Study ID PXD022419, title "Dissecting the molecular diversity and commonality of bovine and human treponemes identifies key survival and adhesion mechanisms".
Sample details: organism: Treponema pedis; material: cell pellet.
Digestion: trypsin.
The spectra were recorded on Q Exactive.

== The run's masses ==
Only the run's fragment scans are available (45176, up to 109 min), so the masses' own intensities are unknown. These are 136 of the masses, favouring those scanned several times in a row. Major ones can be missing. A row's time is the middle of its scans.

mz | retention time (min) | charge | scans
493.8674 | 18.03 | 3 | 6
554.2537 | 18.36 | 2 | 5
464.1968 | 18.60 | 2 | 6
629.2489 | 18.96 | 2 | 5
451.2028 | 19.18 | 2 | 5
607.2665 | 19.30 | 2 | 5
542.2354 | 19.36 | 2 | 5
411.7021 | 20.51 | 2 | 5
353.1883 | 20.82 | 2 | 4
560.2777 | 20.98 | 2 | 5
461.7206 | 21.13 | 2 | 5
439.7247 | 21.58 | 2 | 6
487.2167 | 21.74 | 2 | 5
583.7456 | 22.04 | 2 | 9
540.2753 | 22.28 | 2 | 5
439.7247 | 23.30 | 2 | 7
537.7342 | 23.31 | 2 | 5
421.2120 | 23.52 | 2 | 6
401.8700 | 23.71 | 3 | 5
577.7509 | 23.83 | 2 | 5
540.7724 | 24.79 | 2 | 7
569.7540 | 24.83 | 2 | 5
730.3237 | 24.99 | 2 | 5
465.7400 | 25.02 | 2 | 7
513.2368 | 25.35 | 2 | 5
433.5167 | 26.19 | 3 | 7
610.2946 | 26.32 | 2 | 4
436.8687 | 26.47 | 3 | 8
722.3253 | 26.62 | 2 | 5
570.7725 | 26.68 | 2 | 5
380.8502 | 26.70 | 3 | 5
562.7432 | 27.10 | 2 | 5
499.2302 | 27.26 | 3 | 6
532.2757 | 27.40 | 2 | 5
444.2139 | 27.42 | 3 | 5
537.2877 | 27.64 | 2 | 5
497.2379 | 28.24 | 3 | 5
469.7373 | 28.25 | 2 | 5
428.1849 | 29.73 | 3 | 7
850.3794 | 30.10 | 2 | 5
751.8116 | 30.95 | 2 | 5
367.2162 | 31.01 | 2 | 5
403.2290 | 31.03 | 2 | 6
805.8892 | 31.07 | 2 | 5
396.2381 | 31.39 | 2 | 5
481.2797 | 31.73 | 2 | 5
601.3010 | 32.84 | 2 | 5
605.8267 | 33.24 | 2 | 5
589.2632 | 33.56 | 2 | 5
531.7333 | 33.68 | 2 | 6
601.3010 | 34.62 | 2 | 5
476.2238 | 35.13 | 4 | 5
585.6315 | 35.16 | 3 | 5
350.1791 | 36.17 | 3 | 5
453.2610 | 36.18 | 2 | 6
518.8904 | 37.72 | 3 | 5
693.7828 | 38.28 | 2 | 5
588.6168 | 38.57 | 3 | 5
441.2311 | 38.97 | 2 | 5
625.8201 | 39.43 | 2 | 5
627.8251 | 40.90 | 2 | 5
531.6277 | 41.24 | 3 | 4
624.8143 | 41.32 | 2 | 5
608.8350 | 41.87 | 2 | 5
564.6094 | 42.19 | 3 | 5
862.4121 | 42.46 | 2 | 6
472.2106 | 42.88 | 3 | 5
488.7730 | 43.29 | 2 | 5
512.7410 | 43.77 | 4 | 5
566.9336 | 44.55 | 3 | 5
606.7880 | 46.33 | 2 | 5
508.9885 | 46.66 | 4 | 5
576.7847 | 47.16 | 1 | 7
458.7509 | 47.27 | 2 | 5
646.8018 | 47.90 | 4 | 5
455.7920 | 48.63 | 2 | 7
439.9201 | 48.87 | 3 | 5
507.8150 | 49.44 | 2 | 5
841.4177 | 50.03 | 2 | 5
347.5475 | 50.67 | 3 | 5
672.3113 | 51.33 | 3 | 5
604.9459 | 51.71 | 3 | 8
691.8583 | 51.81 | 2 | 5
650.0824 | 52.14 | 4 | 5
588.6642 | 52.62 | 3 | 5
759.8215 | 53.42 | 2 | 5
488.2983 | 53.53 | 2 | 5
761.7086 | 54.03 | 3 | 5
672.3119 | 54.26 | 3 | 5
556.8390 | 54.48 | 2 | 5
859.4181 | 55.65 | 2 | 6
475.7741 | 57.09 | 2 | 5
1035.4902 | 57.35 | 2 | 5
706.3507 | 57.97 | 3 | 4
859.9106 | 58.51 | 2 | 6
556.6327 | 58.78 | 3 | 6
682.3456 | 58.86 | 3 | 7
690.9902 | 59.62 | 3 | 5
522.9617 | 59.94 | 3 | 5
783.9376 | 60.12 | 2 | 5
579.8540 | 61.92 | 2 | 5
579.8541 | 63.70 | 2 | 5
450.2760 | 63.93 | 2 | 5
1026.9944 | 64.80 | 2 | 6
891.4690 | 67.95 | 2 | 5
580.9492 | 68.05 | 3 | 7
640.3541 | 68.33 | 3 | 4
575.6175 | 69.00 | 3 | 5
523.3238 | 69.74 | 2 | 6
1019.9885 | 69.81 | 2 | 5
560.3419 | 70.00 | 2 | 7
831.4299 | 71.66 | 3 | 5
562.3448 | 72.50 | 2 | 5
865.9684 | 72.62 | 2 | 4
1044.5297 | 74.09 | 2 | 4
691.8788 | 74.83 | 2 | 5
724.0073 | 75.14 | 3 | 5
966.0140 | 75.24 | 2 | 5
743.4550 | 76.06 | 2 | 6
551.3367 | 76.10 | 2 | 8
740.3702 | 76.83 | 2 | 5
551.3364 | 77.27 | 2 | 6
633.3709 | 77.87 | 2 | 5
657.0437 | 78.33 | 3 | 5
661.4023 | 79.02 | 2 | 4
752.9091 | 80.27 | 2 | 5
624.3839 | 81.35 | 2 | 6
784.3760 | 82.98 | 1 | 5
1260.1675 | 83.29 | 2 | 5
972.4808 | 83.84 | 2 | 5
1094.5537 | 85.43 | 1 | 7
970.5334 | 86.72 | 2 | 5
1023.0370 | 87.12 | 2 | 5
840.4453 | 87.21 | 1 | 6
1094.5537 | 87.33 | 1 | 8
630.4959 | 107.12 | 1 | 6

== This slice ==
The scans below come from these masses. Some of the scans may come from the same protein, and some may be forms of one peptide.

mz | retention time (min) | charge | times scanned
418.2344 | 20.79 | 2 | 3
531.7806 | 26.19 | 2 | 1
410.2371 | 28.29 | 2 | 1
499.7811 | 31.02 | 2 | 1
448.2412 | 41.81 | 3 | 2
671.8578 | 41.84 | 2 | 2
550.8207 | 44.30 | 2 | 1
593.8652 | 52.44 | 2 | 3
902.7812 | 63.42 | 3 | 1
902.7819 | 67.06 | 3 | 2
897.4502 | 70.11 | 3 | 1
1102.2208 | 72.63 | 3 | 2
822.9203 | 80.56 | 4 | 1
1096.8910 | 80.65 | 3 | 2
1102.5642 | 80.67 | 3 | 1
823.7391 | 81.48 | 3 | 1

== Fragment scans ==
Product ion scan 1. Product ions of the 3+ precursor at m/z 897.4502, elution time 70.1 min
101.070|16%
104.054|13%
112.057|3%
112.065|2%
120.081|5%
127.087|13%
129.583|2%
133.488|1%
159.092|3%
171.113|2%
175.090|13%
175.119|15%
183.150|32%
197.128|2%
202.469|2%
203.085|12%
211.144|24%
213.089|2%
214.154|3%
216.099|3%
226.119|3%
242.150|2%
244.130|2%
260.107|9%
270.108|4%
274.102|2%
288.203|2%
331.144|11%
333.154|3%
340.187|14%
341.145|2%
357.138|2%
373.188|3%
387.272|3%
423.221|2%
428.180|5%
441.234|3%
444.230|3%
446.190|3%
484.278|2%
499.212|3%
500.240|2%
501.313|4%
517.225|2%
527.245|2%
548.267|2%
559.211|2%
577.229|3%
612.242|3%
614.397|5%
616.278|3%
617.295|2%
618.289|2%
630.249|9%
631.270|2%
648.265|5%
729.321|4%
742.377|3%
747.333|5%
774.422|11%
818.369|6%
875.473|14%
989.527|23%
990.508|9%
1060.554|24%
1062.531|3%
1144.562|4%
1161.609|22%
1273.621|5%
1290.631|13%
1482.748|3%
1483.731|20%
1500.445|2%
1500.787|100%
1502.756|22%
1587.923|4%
Peptide call: AMSDATAVAMQIPLETANTC[+57.0215]LNVLR
Estimated probability: 99%
Close rivals: none
From: Formiminotransferase-cyclodeaminase (TPE_0399, S5ZS57, Treponema pedis)
Fragment annotation: 175.119 (y(1)), 288.203 (y(2)), 387.272 (y(3)), 501.313 (y(4)), 614.397 (y(5)), 774.422 (y(6)), 875.473 (y(7)), 989.527 (y(8)), 1060.554 (y(9)), 1161.609 (y(10)), 1290.631 (y(11)), 1500.787 (y(13)), 203.085 (b(2)), 577.229 (b(6)), 648.265 (b(7)), 747.333 (b(8)), 818.369 (b(9)), 1144.562 (y(10)-NH3), 1273.621 (y(11)-NH3), 742.377 (y(13)-NH3 2+), 559.211 (b(6)-H2O), 630.249 (b(7)-H2O), 729.321 (b(8)-H2O), 175.090 (a(2)), 171.113 (internal AV), 183.150 (internal IP-CO), 211.144 (internal IP), 214.154 (internal QI-CO), 216.099 (internal NT), 226.119 (internal ATA-H2O), 242.150 (internal QI), 244.130 (internal ATA), 260.107 (internal MQ), 274.102 (internal SDA), 331.144 (internal AMQ), 340.187 (internal PLE), 373.188 (internal MQI), 441.234 (internal PLET), 101.070 (imm. Q), 104.054 (imm. M)

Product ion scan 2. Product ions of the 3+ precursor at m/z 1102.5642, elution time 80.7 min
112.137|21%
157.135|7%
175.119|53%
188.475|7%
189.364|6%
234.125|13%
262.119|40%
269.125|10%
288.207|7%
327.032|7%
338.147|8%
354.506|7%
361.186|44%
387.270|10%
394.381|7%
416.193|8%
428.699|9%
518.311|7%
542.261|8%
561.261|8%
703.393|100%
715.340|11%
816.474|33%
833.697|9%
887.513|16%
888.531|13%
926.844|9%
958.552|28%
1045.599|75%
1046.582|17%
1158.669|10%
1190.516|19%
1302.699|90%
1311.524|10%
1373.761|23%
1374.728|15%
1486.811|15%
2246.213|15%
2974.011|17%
Peptide call: NFVAETASDSPAP[+15.9949]GGGSVSALAGSLSAALGQMVIR via the M+1 peak
Estimated probability: 75%
Close rivals: none
From: Formiminotransferase-cyclodeaminase (TPE_0399, S5ZS57, Treponema pedis), if the peptide is right
Fragment annotation: 175.119 (y(1)), 288.207 (y(2)), 387.270 (y(3)), 518.311 (y(4)), 703.393 (y(6)), 816.474 (y(7)), 887.513 (y(8)), 958.552 (y(9)), 1045.599 (y(10)), 1158.669 (y(11)), 1302.699 (y(13)), 1373.761 (y(14)), 262.119 (b(2)), 361.186 (b(3)), 561.261 (b(5)), 1190.516 (b(12)), 715.340 (b(7)-H2O), 234.125 (a(2)), 416.193 (internal GQMV)

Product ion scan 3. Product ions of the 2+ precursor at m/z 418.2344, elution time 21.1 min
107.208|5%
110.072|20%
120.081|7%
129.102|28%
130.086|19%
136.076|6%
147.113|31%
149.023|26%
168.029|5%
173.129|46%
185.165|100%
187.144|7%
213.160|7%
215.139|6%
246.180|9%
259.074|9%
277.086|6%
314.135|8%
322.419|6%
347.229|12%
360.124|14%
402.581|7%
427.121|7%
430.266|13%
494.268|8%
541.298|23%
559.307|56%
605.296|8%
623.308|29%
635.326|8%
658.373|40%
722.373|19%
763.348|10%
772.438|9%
Peptide call: LVEM[+15.9949]TVK
Estimated probability: 99%
Close rivals: none
From: Formiminotransferase-cyclodeaminase (TPE_0399, S5ZS57, Treponema pedis)
Fragment annotation: 147.113 (y(1)), 246.180 (y(2)), 347.229 (y(3)), 494.268 (y(4)), 623.308 (y(5)), 722.373 (y(6)), 213.160 (b(2)), 129.102 (y(1)-H2O), 130.086 (y(1)-NH3), 430.266 (y(4)-CH4SO), 559.307 (y(5)-CH4SO), 605.296 (y(5)-H2O), 658.373 (y(6)-CH4SO), 185.165 (a(2))

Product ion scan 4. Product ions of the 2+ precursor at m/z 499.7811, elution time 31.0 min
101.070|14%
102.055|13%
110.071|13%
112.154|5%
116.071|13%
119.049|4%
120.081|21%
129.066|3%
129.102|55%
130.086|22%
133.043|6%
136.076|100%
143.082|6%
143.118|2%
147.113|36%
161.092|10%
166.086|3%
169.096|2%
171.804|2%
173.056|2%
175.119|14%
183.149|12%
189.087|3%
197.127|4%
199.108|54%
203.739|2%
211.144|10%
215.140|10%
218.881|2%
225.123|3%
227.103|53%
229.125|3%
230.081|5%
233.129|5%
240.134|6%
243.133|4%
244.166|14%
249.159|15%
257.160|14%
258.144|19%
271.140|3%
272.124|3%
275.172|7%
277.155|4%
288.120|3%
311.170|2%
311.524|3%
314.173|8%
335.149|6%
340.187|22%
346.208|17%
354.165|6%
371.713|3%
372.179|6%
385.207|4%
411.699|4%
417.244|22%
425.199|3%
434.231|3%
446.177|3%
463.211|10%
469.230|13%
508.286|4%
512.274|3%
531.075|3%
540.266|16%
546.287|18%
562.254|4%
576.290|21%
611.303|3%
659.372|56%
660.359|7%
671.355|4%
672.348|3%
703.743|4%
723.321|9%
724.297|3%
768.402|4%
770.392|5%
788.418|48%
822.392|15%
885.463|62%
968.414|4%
Peptide call: LPELEAAQK
Estimated probability: 99%
Close rivals: none
From: Formiminotransferase-cyclodeaminase (TPE_0399, S5ZS57, Treponema pedis)
Fragment annotation: 147.113 (y(1)), 275.172 (y(2)), 346.208 (y(3)), 417.244 (y(4)), 546.287 (y(5)), 659.372 (y(6)), 788.418 (y(7)), 885.463 (y(8)), 211.144 (b(2)), 340.187 (b(3)), 129.102 (y(1)-H2O), 130.086 (y(1)-NH3), 257.160 (y(2)-H2O), 258.144 (y(2)-NH3), 434.231 (y(8)-H2O 2+), 183.149 (a(2)), 271.140 (internal AAQ), 272.124 (internal EAA), 314.173 (internal LEA), 354.165 (internal ELE-H2O), 372.179 (internal ELE), 385.207 (internal LEAA), 469.230 (internal PELE), 540.266 (internal PELEA), 611.303 (internal PELEAA), 101.070 (imm. Q), 102.055 (imm. E)

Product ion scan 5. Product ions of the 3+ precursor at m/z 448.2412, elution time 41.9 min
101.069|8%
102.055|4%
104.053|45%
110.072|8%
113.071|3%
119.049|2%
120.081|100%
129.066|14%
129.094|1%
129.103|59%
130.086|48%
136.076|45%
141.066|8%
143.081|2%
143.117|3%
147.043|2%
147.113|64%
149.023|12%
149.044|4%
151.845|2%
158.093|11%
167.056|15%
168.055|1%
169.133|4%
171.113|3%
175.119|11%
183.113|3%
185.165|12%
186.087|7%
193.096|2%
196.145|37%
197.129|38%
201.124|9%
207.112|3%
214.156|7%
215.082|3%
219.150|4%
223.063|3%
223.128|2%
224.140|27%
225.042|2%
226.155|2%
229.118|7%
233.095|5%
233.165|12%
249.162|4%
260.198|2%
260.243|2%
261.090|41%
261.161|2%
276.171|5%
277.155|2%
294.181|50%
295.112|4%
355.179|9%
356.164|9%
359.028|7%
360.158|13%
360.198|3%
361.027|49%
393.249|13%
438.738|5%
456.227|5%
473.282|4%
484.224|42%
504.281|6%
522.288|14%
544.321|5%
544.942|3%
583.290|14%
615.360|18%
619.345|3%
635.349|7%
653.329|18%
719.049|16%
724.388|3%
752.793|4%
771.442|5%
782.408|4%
Peptide call: NAASDIGVAALNAR
Estimated probability: 90%
Close rivals: none
From: Formiminotransferase-cyclodeaminase (TPE_0399, S5ZS57, Treponema pedis)
Fragment annotation: 175.119 (y(1)), 360.198 (y(3)), 473.282 (y(4)), 544.321 (y(5)), 615.360 (y(6)), 771.442 (y(8)), 186.087 (b(2)), 158.093 (a(2))

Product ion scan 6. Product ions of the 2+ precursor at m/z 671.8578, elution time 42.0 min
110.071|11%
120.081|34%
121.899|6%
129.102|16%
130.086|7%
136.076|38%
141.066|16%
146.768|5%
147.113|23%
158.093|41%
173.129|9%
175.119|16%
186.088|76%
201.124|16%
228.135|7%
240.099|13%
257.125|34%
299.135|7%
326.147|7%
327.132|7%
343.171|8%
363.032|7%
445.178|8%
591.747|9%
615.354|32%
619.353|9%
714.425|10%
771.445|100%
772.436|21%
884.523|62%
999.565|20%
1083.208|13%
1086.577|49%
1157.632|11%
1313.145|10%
The same neutral mass as scan 5, in a different charge state and at about the same time. Shared peaks include scan 5's b(2), y(1), y(6) and y(8).
Peptide call: NAASDIGVAALNAR
Estimated probability: 99%
Close rivals: none
From: Formiminotransferase-cyclodeaminase (TPE_0399, S5ZS57, Treponema pedis)
Fragment annotation: 175.119 (y(1)), 615.354 (y(6)), 714.425 (y(7)), 771.445 (y(8)), 884.523 (y(9)), 999.565 (y(10)), 1086.577 (y(11)), 1157.632 (y(12)), 186.088 (b(2)), 257.125 (b(3)), 343.171 (y(3)-NH3), 240.099 (b(3)-NH3), 326.147 (b(4)-H2O), 327.132 (b(4)-NH3), 158.093 (a(2)), 228.135 (internal LN)

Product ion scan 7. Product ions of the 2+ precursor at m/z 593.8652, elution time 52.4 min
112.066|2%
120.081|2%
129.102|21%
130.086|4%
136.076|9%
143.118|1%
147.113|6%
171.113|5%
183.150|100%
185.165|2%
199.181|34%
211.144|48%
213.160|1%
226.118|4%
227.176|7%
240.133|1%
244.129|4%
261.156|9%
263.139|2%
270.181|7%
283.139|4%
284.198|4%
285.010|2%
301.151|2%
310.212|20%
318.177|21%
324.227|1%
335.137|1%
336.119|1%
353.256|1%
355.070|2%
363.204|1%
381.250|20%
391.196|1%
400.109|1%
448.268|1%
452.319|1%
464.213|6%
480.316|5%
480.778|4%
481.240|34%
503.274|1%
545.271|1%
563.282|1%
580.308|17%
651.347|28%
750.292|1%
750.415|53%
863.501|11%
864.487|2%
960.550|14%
Peptide call: LLPIVAVYGNK
Estimated probability: 99%
Close rivals: none
From: Formiminotransferase-cyclodeaminase (TPE_0399, S5ZS57, Treponema pedis)
Fragment annotation: 147.113 (y(1)), 261.156 (y(2)), 318.177 (y(3)), 481.240 (y(4)), 580.308 (y(5)), 651.347 (y(6)), 750.415 (y(7)), 863.501 (y(8)), 960.550 (y(9)), 480.778 (y(9) 2+), 227.176 (b(2)), 324.227 (b(3)), 129.102 (y(1)-H2O), 130.086 (y(1)-NH3), 244.129 (y(2)-NH3), 301.151 (y(3)-NH3), 464.213 (y(4)-NH3), 563.282 (y(5)-NH3), 199.181 (a(2)), 143.118 (internal VA-CO), 171.113 (internal VA), 183.150 (internal LP-CO), 185.165 (internal IV-CO), 211.144 (internal LP), 213.160 (internal IV), 263.139 (internal VY), 270.181 (internal VAV), 284.198 (internal IVA), 310.212 (internal PIV), 335.137 (internal YGN), 381.250 (internal PIVA), 391.196 (internal AVYG), 480.316 (internal PIVAV), 136.076 (imm. Y)

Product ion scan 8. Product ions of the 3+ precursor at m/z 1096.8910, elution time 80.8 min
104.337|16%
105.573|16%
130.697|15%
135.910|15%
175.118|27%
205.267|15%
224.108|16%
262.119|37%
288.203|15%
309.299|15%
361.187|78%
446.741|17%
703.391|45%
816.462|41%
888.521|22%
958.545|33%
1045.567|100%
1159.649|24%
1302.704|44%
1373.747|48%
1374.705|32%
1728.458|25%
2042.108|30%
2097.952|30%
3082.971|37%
Peptide call: NFVAETASDSPAPGGGSVSALAGSLSAALGQMVIR
Estimated probability: 90%
Close rivals: none
From: Formiminotransferase-cyclodeaminase (TPE_0399, S5ZS57, Treponema pedis)
Fragment annotation: 175.118 (y(1)), 288.203 (y(2)), 703.391 (y(6)), 816.462 (y(7)), 958.545 (y(9)), 1045.567 (y(10)), 1302.704 (y(13)), 1373.747 (y(14)), 262.119 (b(2)), 361.187 (b(3))

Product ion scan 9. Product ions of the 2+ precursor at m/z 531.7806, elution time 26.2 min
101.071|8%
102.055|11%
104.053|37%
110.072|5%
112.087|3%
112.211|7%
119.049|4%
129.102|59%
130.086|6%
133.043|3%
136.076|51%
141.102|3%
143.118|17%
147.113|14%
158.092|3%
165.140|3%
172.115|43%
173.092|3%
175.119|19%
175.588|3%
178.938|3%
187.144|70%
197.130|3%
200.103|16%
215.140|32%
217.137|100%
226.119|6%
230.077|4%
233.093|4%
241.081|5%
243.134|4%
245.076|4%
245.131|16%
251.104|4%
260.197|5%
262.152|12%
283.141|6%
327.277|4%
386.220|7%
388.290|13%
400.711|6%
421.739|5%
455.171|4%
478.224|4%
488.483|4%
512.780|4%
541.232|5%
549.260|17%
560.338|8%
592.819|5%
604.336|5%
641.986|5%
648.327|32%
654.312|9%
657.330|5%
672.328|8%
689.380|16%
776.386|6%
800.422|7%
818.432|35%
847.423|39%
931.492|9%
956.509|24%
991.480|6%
Peptide call: MLEEGDKLK
Estimated probability: 99%
Close rivals: none
From: Formiminotransferase-cyclodeaminase (TPE_0399, S5ZS57, Treponema pedis)
Fragment annotation: 147.113 (y(1)), 260.197 (y(2)), 388.290 (y(3)), 560.338 (y(5)), 689.380 (y(6)), 818.432 (y(7)), 931.492 (y(8)), 245.131 (b(2)), 129.102 (y(1)-H2O), 130.086 (y(1)-NH3), 800.422 (y(7)-H2O), 400.711 (y(7)-H2O 2+), 217.137 (a(2)), 102.055 (imm. E), 104.053 (imm. M)

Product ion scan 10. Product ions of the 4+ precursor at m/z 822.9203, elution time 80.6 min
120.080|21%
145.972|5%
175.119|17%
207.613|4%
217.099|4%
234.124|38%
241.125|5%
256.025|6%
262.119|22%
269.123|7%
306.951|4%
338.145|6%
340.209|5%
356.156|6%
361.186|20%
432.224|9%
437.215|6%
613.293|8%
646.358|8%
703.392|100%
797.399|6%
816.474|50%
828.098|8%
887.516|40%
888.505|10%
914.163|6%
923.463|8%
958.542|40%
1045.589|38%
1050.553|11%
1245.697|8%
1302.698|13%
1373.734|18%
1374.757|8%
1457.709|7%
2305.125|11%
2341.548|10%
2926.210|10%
Same neutral mass as scan 8, in a different charge state and at about the same time. Recurring here: scan 8's b(2), b(3), y(1), y(6), y(7), y(9) and y(10).
Peptide call: NFVAETASDSPAPGGGSVSALAGSLSAALGQMVIR
Estimated probability: 90%
Close rivals: none
From: Formiminotransferase-cyclodeaminase (TPE_0399, S5ZS57, Treponema pedis)
Fragment annotation: 175.119 (y(1)), 703.392 (y(6)), 816.474 (y(7)), 887.516 (y(8)), 958.542 (y(9)), 1045.589 (y(10)), 1245.697 (y(12)), 262.119 (b(2)), 361.186 (b(3)), 432.224 (b(4)), 234.124 (a(2)), 269.123 (internal PGGG), 356.156 (internal PGGGS), 437.215 (internal PAPGGG), 120.080 (imm. F)

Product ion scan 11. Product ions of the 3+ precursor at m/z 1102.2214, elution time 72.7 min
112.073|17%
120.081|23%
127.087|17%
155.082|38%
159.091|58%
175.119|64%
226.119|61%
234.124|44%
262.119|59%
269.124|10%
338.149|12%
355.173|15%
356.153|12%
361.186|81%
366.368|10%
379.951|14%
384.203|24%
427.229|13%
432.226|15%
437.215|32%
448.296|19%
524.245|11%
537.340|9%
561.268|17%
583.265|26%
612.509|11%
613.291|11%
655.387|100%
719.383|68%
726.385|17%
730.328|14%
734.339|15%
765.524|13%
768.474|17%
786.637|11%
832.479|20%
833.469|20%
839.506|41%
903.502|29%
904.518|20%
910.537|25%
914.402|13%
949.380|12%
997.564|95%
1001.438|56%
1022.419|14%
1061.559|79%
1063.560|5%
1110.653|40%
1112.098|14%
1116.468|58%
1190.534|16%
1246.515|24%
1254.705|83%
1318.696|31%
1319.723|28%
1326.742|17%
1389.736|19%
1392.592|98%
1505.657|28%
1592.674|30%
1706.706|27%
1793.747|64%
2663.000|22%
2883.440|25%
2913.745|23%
Relative to scan 10, the neutral mass is about 15.99 Da heavier. The peaks in common include scan 10's b(2), b(3), b(4) and y(1). Moved by the same mass: that scan's y(6) to 719.383, y(7) to 832.479, y(8) to 903.502, y(10) to 1061.559.
Peptide call: NFVAETASDSPAPGGGSVSALAGSLSAALGQM[+15.9949]VIR
Estimated probability: 90%
Close rivals: none
From: Formiminotransferase-cyclodeaminase (TPE_0399, S5ZS57, Treponema pedis)
Fragment annotation: 175.119 (y(1)), 719.383 (y(6)), 832.479 (y(7)), 903.502 (y(8)), 1061.559 (y(10)), 1318.696 (y(13)), 1389.736 (y(14)), 262.119 (b(2)), 361.186 (b(3)), 432.226 (b(4)), 561.268 (b(5)), 1190.534 (b(12)), 655.387 (y(6)-CH4SO), 768.474 (y(7)-CH4SO), 839.506 (y(8)-CH4SO), 234.124 (a(2)), 226.119 (internal APG), 269.124 (internal PGGG), 356.153 (internal PGGGS), 437.215 (internal PAPGGG), 120.081 (imm. F)

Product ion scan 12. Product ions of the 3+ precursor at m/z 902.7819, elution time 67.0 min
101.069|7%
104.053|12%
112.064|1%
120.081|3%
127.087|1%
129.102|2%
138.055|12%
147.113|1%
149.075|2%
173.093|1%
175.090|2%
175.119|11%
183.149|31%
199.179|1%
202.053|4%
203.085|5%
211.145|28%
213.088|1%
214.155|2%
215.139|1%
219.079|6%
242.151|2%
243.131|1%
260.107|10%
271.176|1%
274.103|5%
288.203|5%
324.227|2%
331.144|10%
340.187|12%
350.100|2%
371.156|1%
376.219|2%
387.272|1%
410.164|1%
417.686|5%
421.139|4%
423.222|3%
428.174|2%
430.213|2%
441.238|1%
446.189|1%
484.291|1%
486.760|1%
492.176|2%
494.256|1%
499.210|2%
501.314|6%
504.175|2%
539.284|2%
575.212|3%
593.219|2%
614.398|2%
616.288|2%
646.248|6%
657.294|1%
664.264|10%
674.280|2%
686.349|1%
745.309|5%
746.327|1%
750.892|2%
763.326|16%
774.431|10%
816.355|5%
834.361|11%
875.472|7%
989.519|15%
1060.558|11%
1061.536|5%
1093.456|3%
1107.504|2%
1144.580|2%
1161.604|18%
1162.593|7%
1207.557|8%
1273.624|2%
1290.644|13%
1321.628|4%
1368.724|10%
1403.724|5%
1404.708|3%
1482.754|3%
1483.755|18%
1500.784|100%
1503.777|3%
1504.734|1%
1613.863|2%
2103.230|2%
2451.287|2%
Relative to scan 1, the neutral mass is about 16.00 Da heavier. Shared peaks include that scan's y(5), y(6), y(7), y(8), y(9), y(10), y(11) and y(13). Shifted by that mass: that scan's b(2) to 219.079, b(6) to 593.219, b(7) to 664.264, b(8) to 763.326, b(9) to 834.361.
Peptide call: AM[+15.9949]SDATAVAMQIPLETANTC[+57.0215]LNVLR
Estimated probability: 99%
Close rivals: none
From: Formiminotransferase-cyclodeaminase (TPE_0399, S5ZS57, Treponema pedis)
Fragment annotation: 175.119 (y(1)), 288.203 (y(2)), 387.272 (y(3)), 501.314 (y(4)), 614.398 (y(5)), 774.431 (y(6)), 875.472 (y(7)), 989.519 (y(8)), 1060.558 (y(9)), 1161.604 (y(10)), 1290.644 (y(11)), 1403.724 (y(12)), 1500.784 (y(13)), 750.892 (y(13) 2+), 1613.863 (y(14)), 219.079 (b(2)), 421.139 (b(4)), 492.176 (b(5)), 593.219 (b(6)), 664.264 (b(7)), 763.326 (b(8)), 834.361 (b(9)), 1093.456 (b(11)), 271.176 (y(2)-NH3), 484.291 (y(4)-NH3), 1144.580 (y(10)-NH3), 1273.624 (y(11)-NH3), 1482.754 (y(13)-H2O), 1483.755 (y(13)-NH3), 428.174 (b(5)-CH4SO), 575.212 (b(6)-H2O), 646.248 (b(7)-H2O), 745.309 (b(8)-H2O), 816.355 (b(9)-H2O), 173.093 (internal AT), 175.090 (internal AM-CO), 183.149 (internal IP-CO), 203.085 (internal AM), 211.145 (internal IP), 214.155 (internal QI-CO), 242.151 (internal QI), 260.107 (internal MQ), 324.227 (internal IPL), 331.144 (internal AMQ), 340.187 (internal PLE), 350.100 (internal M[+15.9949]SD), 430.213 (internal VAMQ), 104.053 (imm. M)
Likely also present: TGDPLLTSAFDFYGATK, 2+, precursor 902.44. Ions: 147.113 (y(1)), 274.103 (b(3)), 371.156 (b(4)), 376.219 (y(4)), 539.284 (y(5)), 686.349 (y(6)), 1207.557 (y(11))

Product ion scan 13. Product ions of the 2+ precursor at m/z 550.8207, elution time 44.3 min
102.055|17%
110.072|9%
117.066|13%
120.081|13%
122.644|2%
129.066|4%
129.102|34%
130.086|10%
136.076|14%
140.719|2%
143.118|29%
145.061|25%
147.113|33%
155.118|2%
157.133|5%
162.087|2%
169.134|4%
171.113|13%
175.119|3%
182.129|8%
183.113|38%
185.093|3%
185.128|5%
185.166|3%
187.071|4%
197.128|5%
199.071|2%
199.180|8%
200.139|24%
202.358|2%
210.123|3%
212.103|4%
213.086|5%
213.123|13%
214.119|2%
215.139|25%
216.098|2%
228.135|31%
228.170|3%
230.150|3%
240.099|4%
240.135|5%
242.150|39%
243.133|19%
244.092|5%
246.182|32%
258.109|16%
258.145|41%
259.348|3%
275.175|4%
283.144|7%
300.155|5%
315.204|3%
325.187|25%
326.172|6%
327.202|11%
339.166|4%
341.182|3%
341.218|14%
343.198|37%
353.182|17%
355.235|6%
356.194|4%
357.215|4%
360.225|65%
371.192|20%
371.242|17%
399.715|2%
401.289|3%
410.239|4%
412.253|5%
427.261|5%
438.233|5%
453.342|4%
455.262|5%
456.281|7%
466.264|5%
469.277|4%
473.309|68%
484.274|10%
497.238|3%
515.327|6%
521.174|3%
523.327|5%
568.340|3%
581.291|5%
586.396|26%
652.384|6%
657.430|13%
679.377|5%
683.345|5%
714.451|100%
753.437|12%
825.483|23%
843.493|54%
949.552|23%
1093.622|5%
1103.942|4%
Peptide call: SGLEGAILNVK
Estimated probability: 99%
Close rivals: none
From: Formiminotransferase-cyclodeaminase (TPE_0399, S5ZS57, Treponema pedis)
Fragment annotation: 147.113 (y(1)), 246.182 (y(2)), 360.225 (y(3)), 473.309 (y(4)), 586.396 (y(5)), 657.430 (y(6)), 714.451 (y(7)), 843.493 (y(8)), 145.061 (b(2)), 258.145 (b(3)), 129.102 (y(1)-H2O), 130.086 (y(1)-NH3), 228.170 (y(2)-H2O), 343.198 (y(3)-NH3), 456.281 (y(4)-NH3), 825.483 (y(8)-H2O), 240.135 (b(3)-H2O), 497.238 (b(6)-H2O), 117.066 (a(2)), 230.150 (a(3)), 129.066 (internal GA), 143.118 (internal GL-CO), 157.133 (internal AI-CO), 171.113 (internal GL), 185.128 (internal AI), 187.071 (internal EG), 214.119 (internal NV), 215.139 (internal LE-CO), 240.099 (internal EGA-H2O), 242.150 (internal GAI), 243.133 (internal LE), 258.109 (internal EGA), 300.155 (internal GLE), 327.202 (internal LNV), 341.218 (internal ILN), 355.235 (internal GAIL), 371.192 (internal LEGA), 412.253 (internal AILN), 102.055 (imm. E)
Likely also present: QVPDTNEIKIDPVTHNLIR, 4+, precursor 551.30. Ions: 175.119 (y(1)), 228.135 (b(2)), 325.187 (b(3)), 401.289 (y(3)), 515.327 (y(4)), 753.437 (y(6))

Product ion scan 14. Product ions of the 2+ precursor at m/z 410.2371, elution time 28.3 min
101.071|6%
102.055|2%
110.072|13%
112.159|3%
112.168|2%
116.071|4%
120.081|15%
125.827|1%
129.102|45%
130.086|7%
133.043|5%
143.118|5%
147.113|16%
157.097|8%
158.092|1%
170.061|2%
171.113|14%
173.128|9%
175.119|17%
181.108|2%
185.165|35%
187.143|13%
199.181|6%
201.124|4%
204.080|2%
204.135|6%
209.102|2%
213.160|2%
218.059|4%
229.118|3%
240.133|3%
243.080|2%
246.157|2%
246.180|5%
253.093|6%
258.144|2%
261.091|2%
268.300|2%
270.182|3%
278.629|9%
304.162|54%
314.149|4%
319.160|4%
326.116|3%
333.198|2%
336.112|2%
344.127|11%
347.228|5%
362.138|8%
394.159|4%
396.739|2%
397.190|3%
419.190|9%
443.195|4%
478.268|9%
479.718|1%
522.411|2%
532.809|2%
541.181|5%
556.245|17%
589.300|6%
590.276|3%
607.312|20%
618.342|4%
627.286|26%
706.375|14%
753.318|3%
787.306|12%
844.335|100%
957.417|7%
Relative to scan 3, this peptide measures about 15.99 Da lighter. Shared peaks include that scan's b(2), y(1), y(2) and y(3). Shifted by that mass: scan 3's y(4) to 478.268, y(5) to 607.312, y(6) to 706.375.
Peptide call: LVEMTVK
Estimated probability: 99%
Close rivals: none
From: Formiminotransferase-cyclodeaminase (TPE_0399, S5ZS57, Treponema pedis)
Fragment annotation: 147.113 (y(1)), 246.180 (y(2)), 347.228 (y(3)), 478.268 (y(4)), 607.312 (y(5)), 304.162 (y(5) 2+), 706.375 (y(6)), 213.160 (b(2)), 129.102 (y(1)-H2O), 130.086 (y(1)-NH3), 589.300 (y(5)-H2O), 185.165 (a(2)), 344.127 (internal EMT-H2O), 362.138 (internal EMT), 102.055 (imm. E)

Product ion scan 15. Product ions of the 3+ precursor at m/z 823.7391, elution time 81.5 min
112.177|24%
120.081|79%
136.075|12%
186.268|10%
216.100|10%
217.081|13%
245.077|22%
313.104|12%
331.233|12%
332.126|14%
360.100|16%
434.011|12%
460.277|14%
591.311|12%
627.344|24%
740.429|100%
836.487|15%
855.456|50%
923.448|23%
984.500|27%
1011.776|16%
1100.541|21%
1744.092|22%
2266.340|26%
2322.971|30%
Peptide call: RLDELIDEDTQAFNAFMEALK
Estimated probability: 90%
Close rivals: none
From: Formiminotransferase-cyclodeaminase (TPE_0399, S5ZS57, Treponema pedis)
Fragment annotation: 331.233 (y(3)), 460.277 (y(4)), 591.311 (y(5)), 627.344 (b(5)), 740.429 (b(6)), 855.456 (b(7)), 984.500 (b(8)), 217.081 (internal DT), 245.077 (internal DE), 332.126 (internal MEA), 360.100 (internal DED), 120.081 (imm. F)

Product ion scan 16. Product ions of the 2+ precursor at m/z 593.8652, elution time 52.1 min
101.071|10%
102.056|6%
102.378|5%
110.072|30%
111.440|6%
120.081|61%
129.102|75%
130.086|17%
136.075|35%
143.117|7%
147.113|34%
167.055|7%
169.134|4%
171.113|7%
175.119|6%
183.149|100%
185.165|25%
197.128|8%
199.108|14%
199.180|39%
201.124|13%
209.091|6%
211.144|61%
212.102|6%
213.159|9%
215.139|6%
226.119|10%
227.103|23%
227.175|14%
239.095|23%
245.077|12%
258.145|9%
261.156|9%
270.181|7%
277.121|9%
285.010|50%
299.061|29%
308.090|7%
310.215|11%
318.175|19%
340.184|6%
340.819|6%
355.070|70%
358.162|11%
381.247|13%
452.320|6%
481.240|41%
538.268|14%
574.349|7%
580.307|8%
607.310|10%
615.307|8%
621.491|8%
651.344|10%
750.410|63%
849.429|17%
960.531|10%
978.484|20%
Same precursor as scan 7 and at about the same time. Recurring here: scan 7's b(2), y(1), y(2), y(3), y(4), y(5), y(6) and y(7).
Peptide call: LLPIVAVYGNK
Estimated probability: 99%
Close rivals: none
From: Formiminotransferase-cyclodeaminase (TPE_0399, S5ZS57, Treponema pedis)
Fragment annotation: 147.113 (y(1)), 261.156 (y(2)), 318.175 (y(3)), 481.240 (y(4)), 580.307 (y(5)), 651.344 (y(6)), 750.410 (y(7)), 227.175 (b(2)), 129.102 (y(1)-H2O), 130.086 (y(1)-NH3), 199.180 (a(2)), 270.181 (internal VAV), 381.247 (internal PIVA), 136.075 (imm. Y)

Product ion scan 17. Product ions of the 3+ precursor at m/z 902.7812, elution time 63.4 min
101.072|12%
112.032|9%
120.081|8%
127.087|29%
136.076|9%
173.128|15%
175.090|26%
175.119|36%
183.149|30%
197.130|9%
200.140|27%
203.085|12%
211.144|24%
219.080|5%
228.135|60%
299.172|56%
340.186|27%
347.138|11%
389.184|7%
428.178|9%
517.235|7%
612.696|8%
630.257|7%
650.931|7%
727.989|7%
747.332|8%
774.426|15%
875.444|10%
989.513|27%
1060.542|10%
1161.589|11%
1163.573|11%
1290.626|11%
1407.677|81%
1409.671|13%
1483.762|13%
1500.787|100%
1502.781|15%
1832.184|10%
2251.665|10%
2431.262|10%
Same precursor as scan 12, but 4 min earlier. A modification may sit on another residue here, which would move the fragments between the two sites. Shared peaks include that scan's y(1), y(6), y(8), y(9), y(10), y(11) and y(13).
Peptide call: AMSDATAVAM[+15.9949]QIPLETANTC[+57.0215]LNVLR
Estimated probability: 90%
Close rivals: none
From: Formiminotransferase-cyclodeaminase (TPE_0399, S5ZS57, Treponema pedis)
Fragment annotation: 175.119 (y(1)), 774.426 (y(6)), 989.513 (y(8)), 1060.542 (y(9)), 1161.589 (y(10)), 1290.626 (y(11)), 1500.787 (y(13)), 203.085 (b(2)), 747.332 (b(8)), 1483.762 (y(13)-NH3), 630.257 (b(7)-H2O), 175.090 (a(2)), 340.186 (internal PLE), 347.138 (internal AM[+15.9949]Q), 389.184 (internal M[+15.9949]QI), 101.072 (imm. Q)

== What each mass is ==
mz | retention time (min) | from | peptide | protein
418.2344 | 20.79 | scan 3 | LVEM[+15.9949]TVK | Formiminotransferase-cyclodeaminase (S5ZS57)
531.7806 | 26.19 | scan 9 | MLEEGDKLK | Formiminotransferase-cyclodeaminase (S5ZS57)
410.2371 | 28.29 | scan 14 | LVEMTVK | Formiminotransferase-cyclodeaminase (S5ZS57)
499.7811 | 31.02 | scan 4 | LPELEAAQK | Formiminotransferase-cyclodeaminase (S5ZS57)
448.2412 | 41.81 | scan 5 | NAASDIGVAALNAR | Formiminotransferase-cyclodeaminase (S5ZS57)
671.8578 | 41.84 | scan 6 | NAASDIGVAALNAR | Formiminotransferase-cyclodeaminase (S5ZS57)
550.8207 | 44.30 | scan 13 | SGLEGAILNVK | Formiminotransferase-cyclodeaminase (S5ZS57)
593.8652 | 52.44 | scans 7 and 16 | LLPIVAVYGNK | Formiminotransferase-cyclodeaminase (S5ZS57)
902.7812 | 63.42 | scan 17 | AMSDATAVAM[+15.9949]QIPLETANTC[+57.0215]LNVLR | Formiminotransferase-cyclodeaminase (S5ZS57)
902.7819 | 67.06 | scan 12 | AM[+15.9949]SDATAVAMQIPLETANTC[+57.0215]LNVLR | Formiminotransferase-cyclodeaminase (S5ZS57)
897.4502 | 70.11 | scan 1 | AMSDATAVAMQIPLETANTC[+57.0215]LNVLR | Formiminotransferase-cyclodeaminase (S5ZS57)
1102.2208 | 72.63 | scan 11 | NFVAETASDSPAPGGGSVSALAGSLSAALGQM[+15.9949]VIR | Formiminotransferase-cyclodeaminase (S5ZS57)
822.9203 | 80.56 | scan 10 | NFVAETASDSPAPGGGSVSALAGSLSAALGQMVIR | Formiminotransferase-cyclodeaminase (S5ZS57)
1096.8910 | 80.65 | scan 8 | NFVAETASDSPAPGGGSVSALAGSLSAALGQMVIR | Formiminotransferase-cyclodeaminase (S5ZS57)
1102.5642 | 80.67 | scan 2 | NFVAETASDSPAP[+15.9949]GGGSVSALAGSLSAALGQMVIR via the M+1 peak (uncertain) | Formiminotransferase-cyclodeaminase (S5ZS57), if the peptide is right
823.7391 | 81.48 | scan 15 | RLDELIDEDTQAFNAFMEALK | Formiminotransferase-cyclodeaminase (S5ZS57)

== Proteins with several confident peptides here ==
- Scans 1, 3, 4, 5, 6, 7, 8, 9, 10, 11, 12, 13, 14, 15, 16 and 17: 9 peptides of Formiminotransferase-cyclodeaminase (TPE_0399, S5ZS57, Treponema pedis). These scans cover residues 3-44, 67-96, 111-171 and 193-201 of its 213 residues. Scan 2 may belong here too.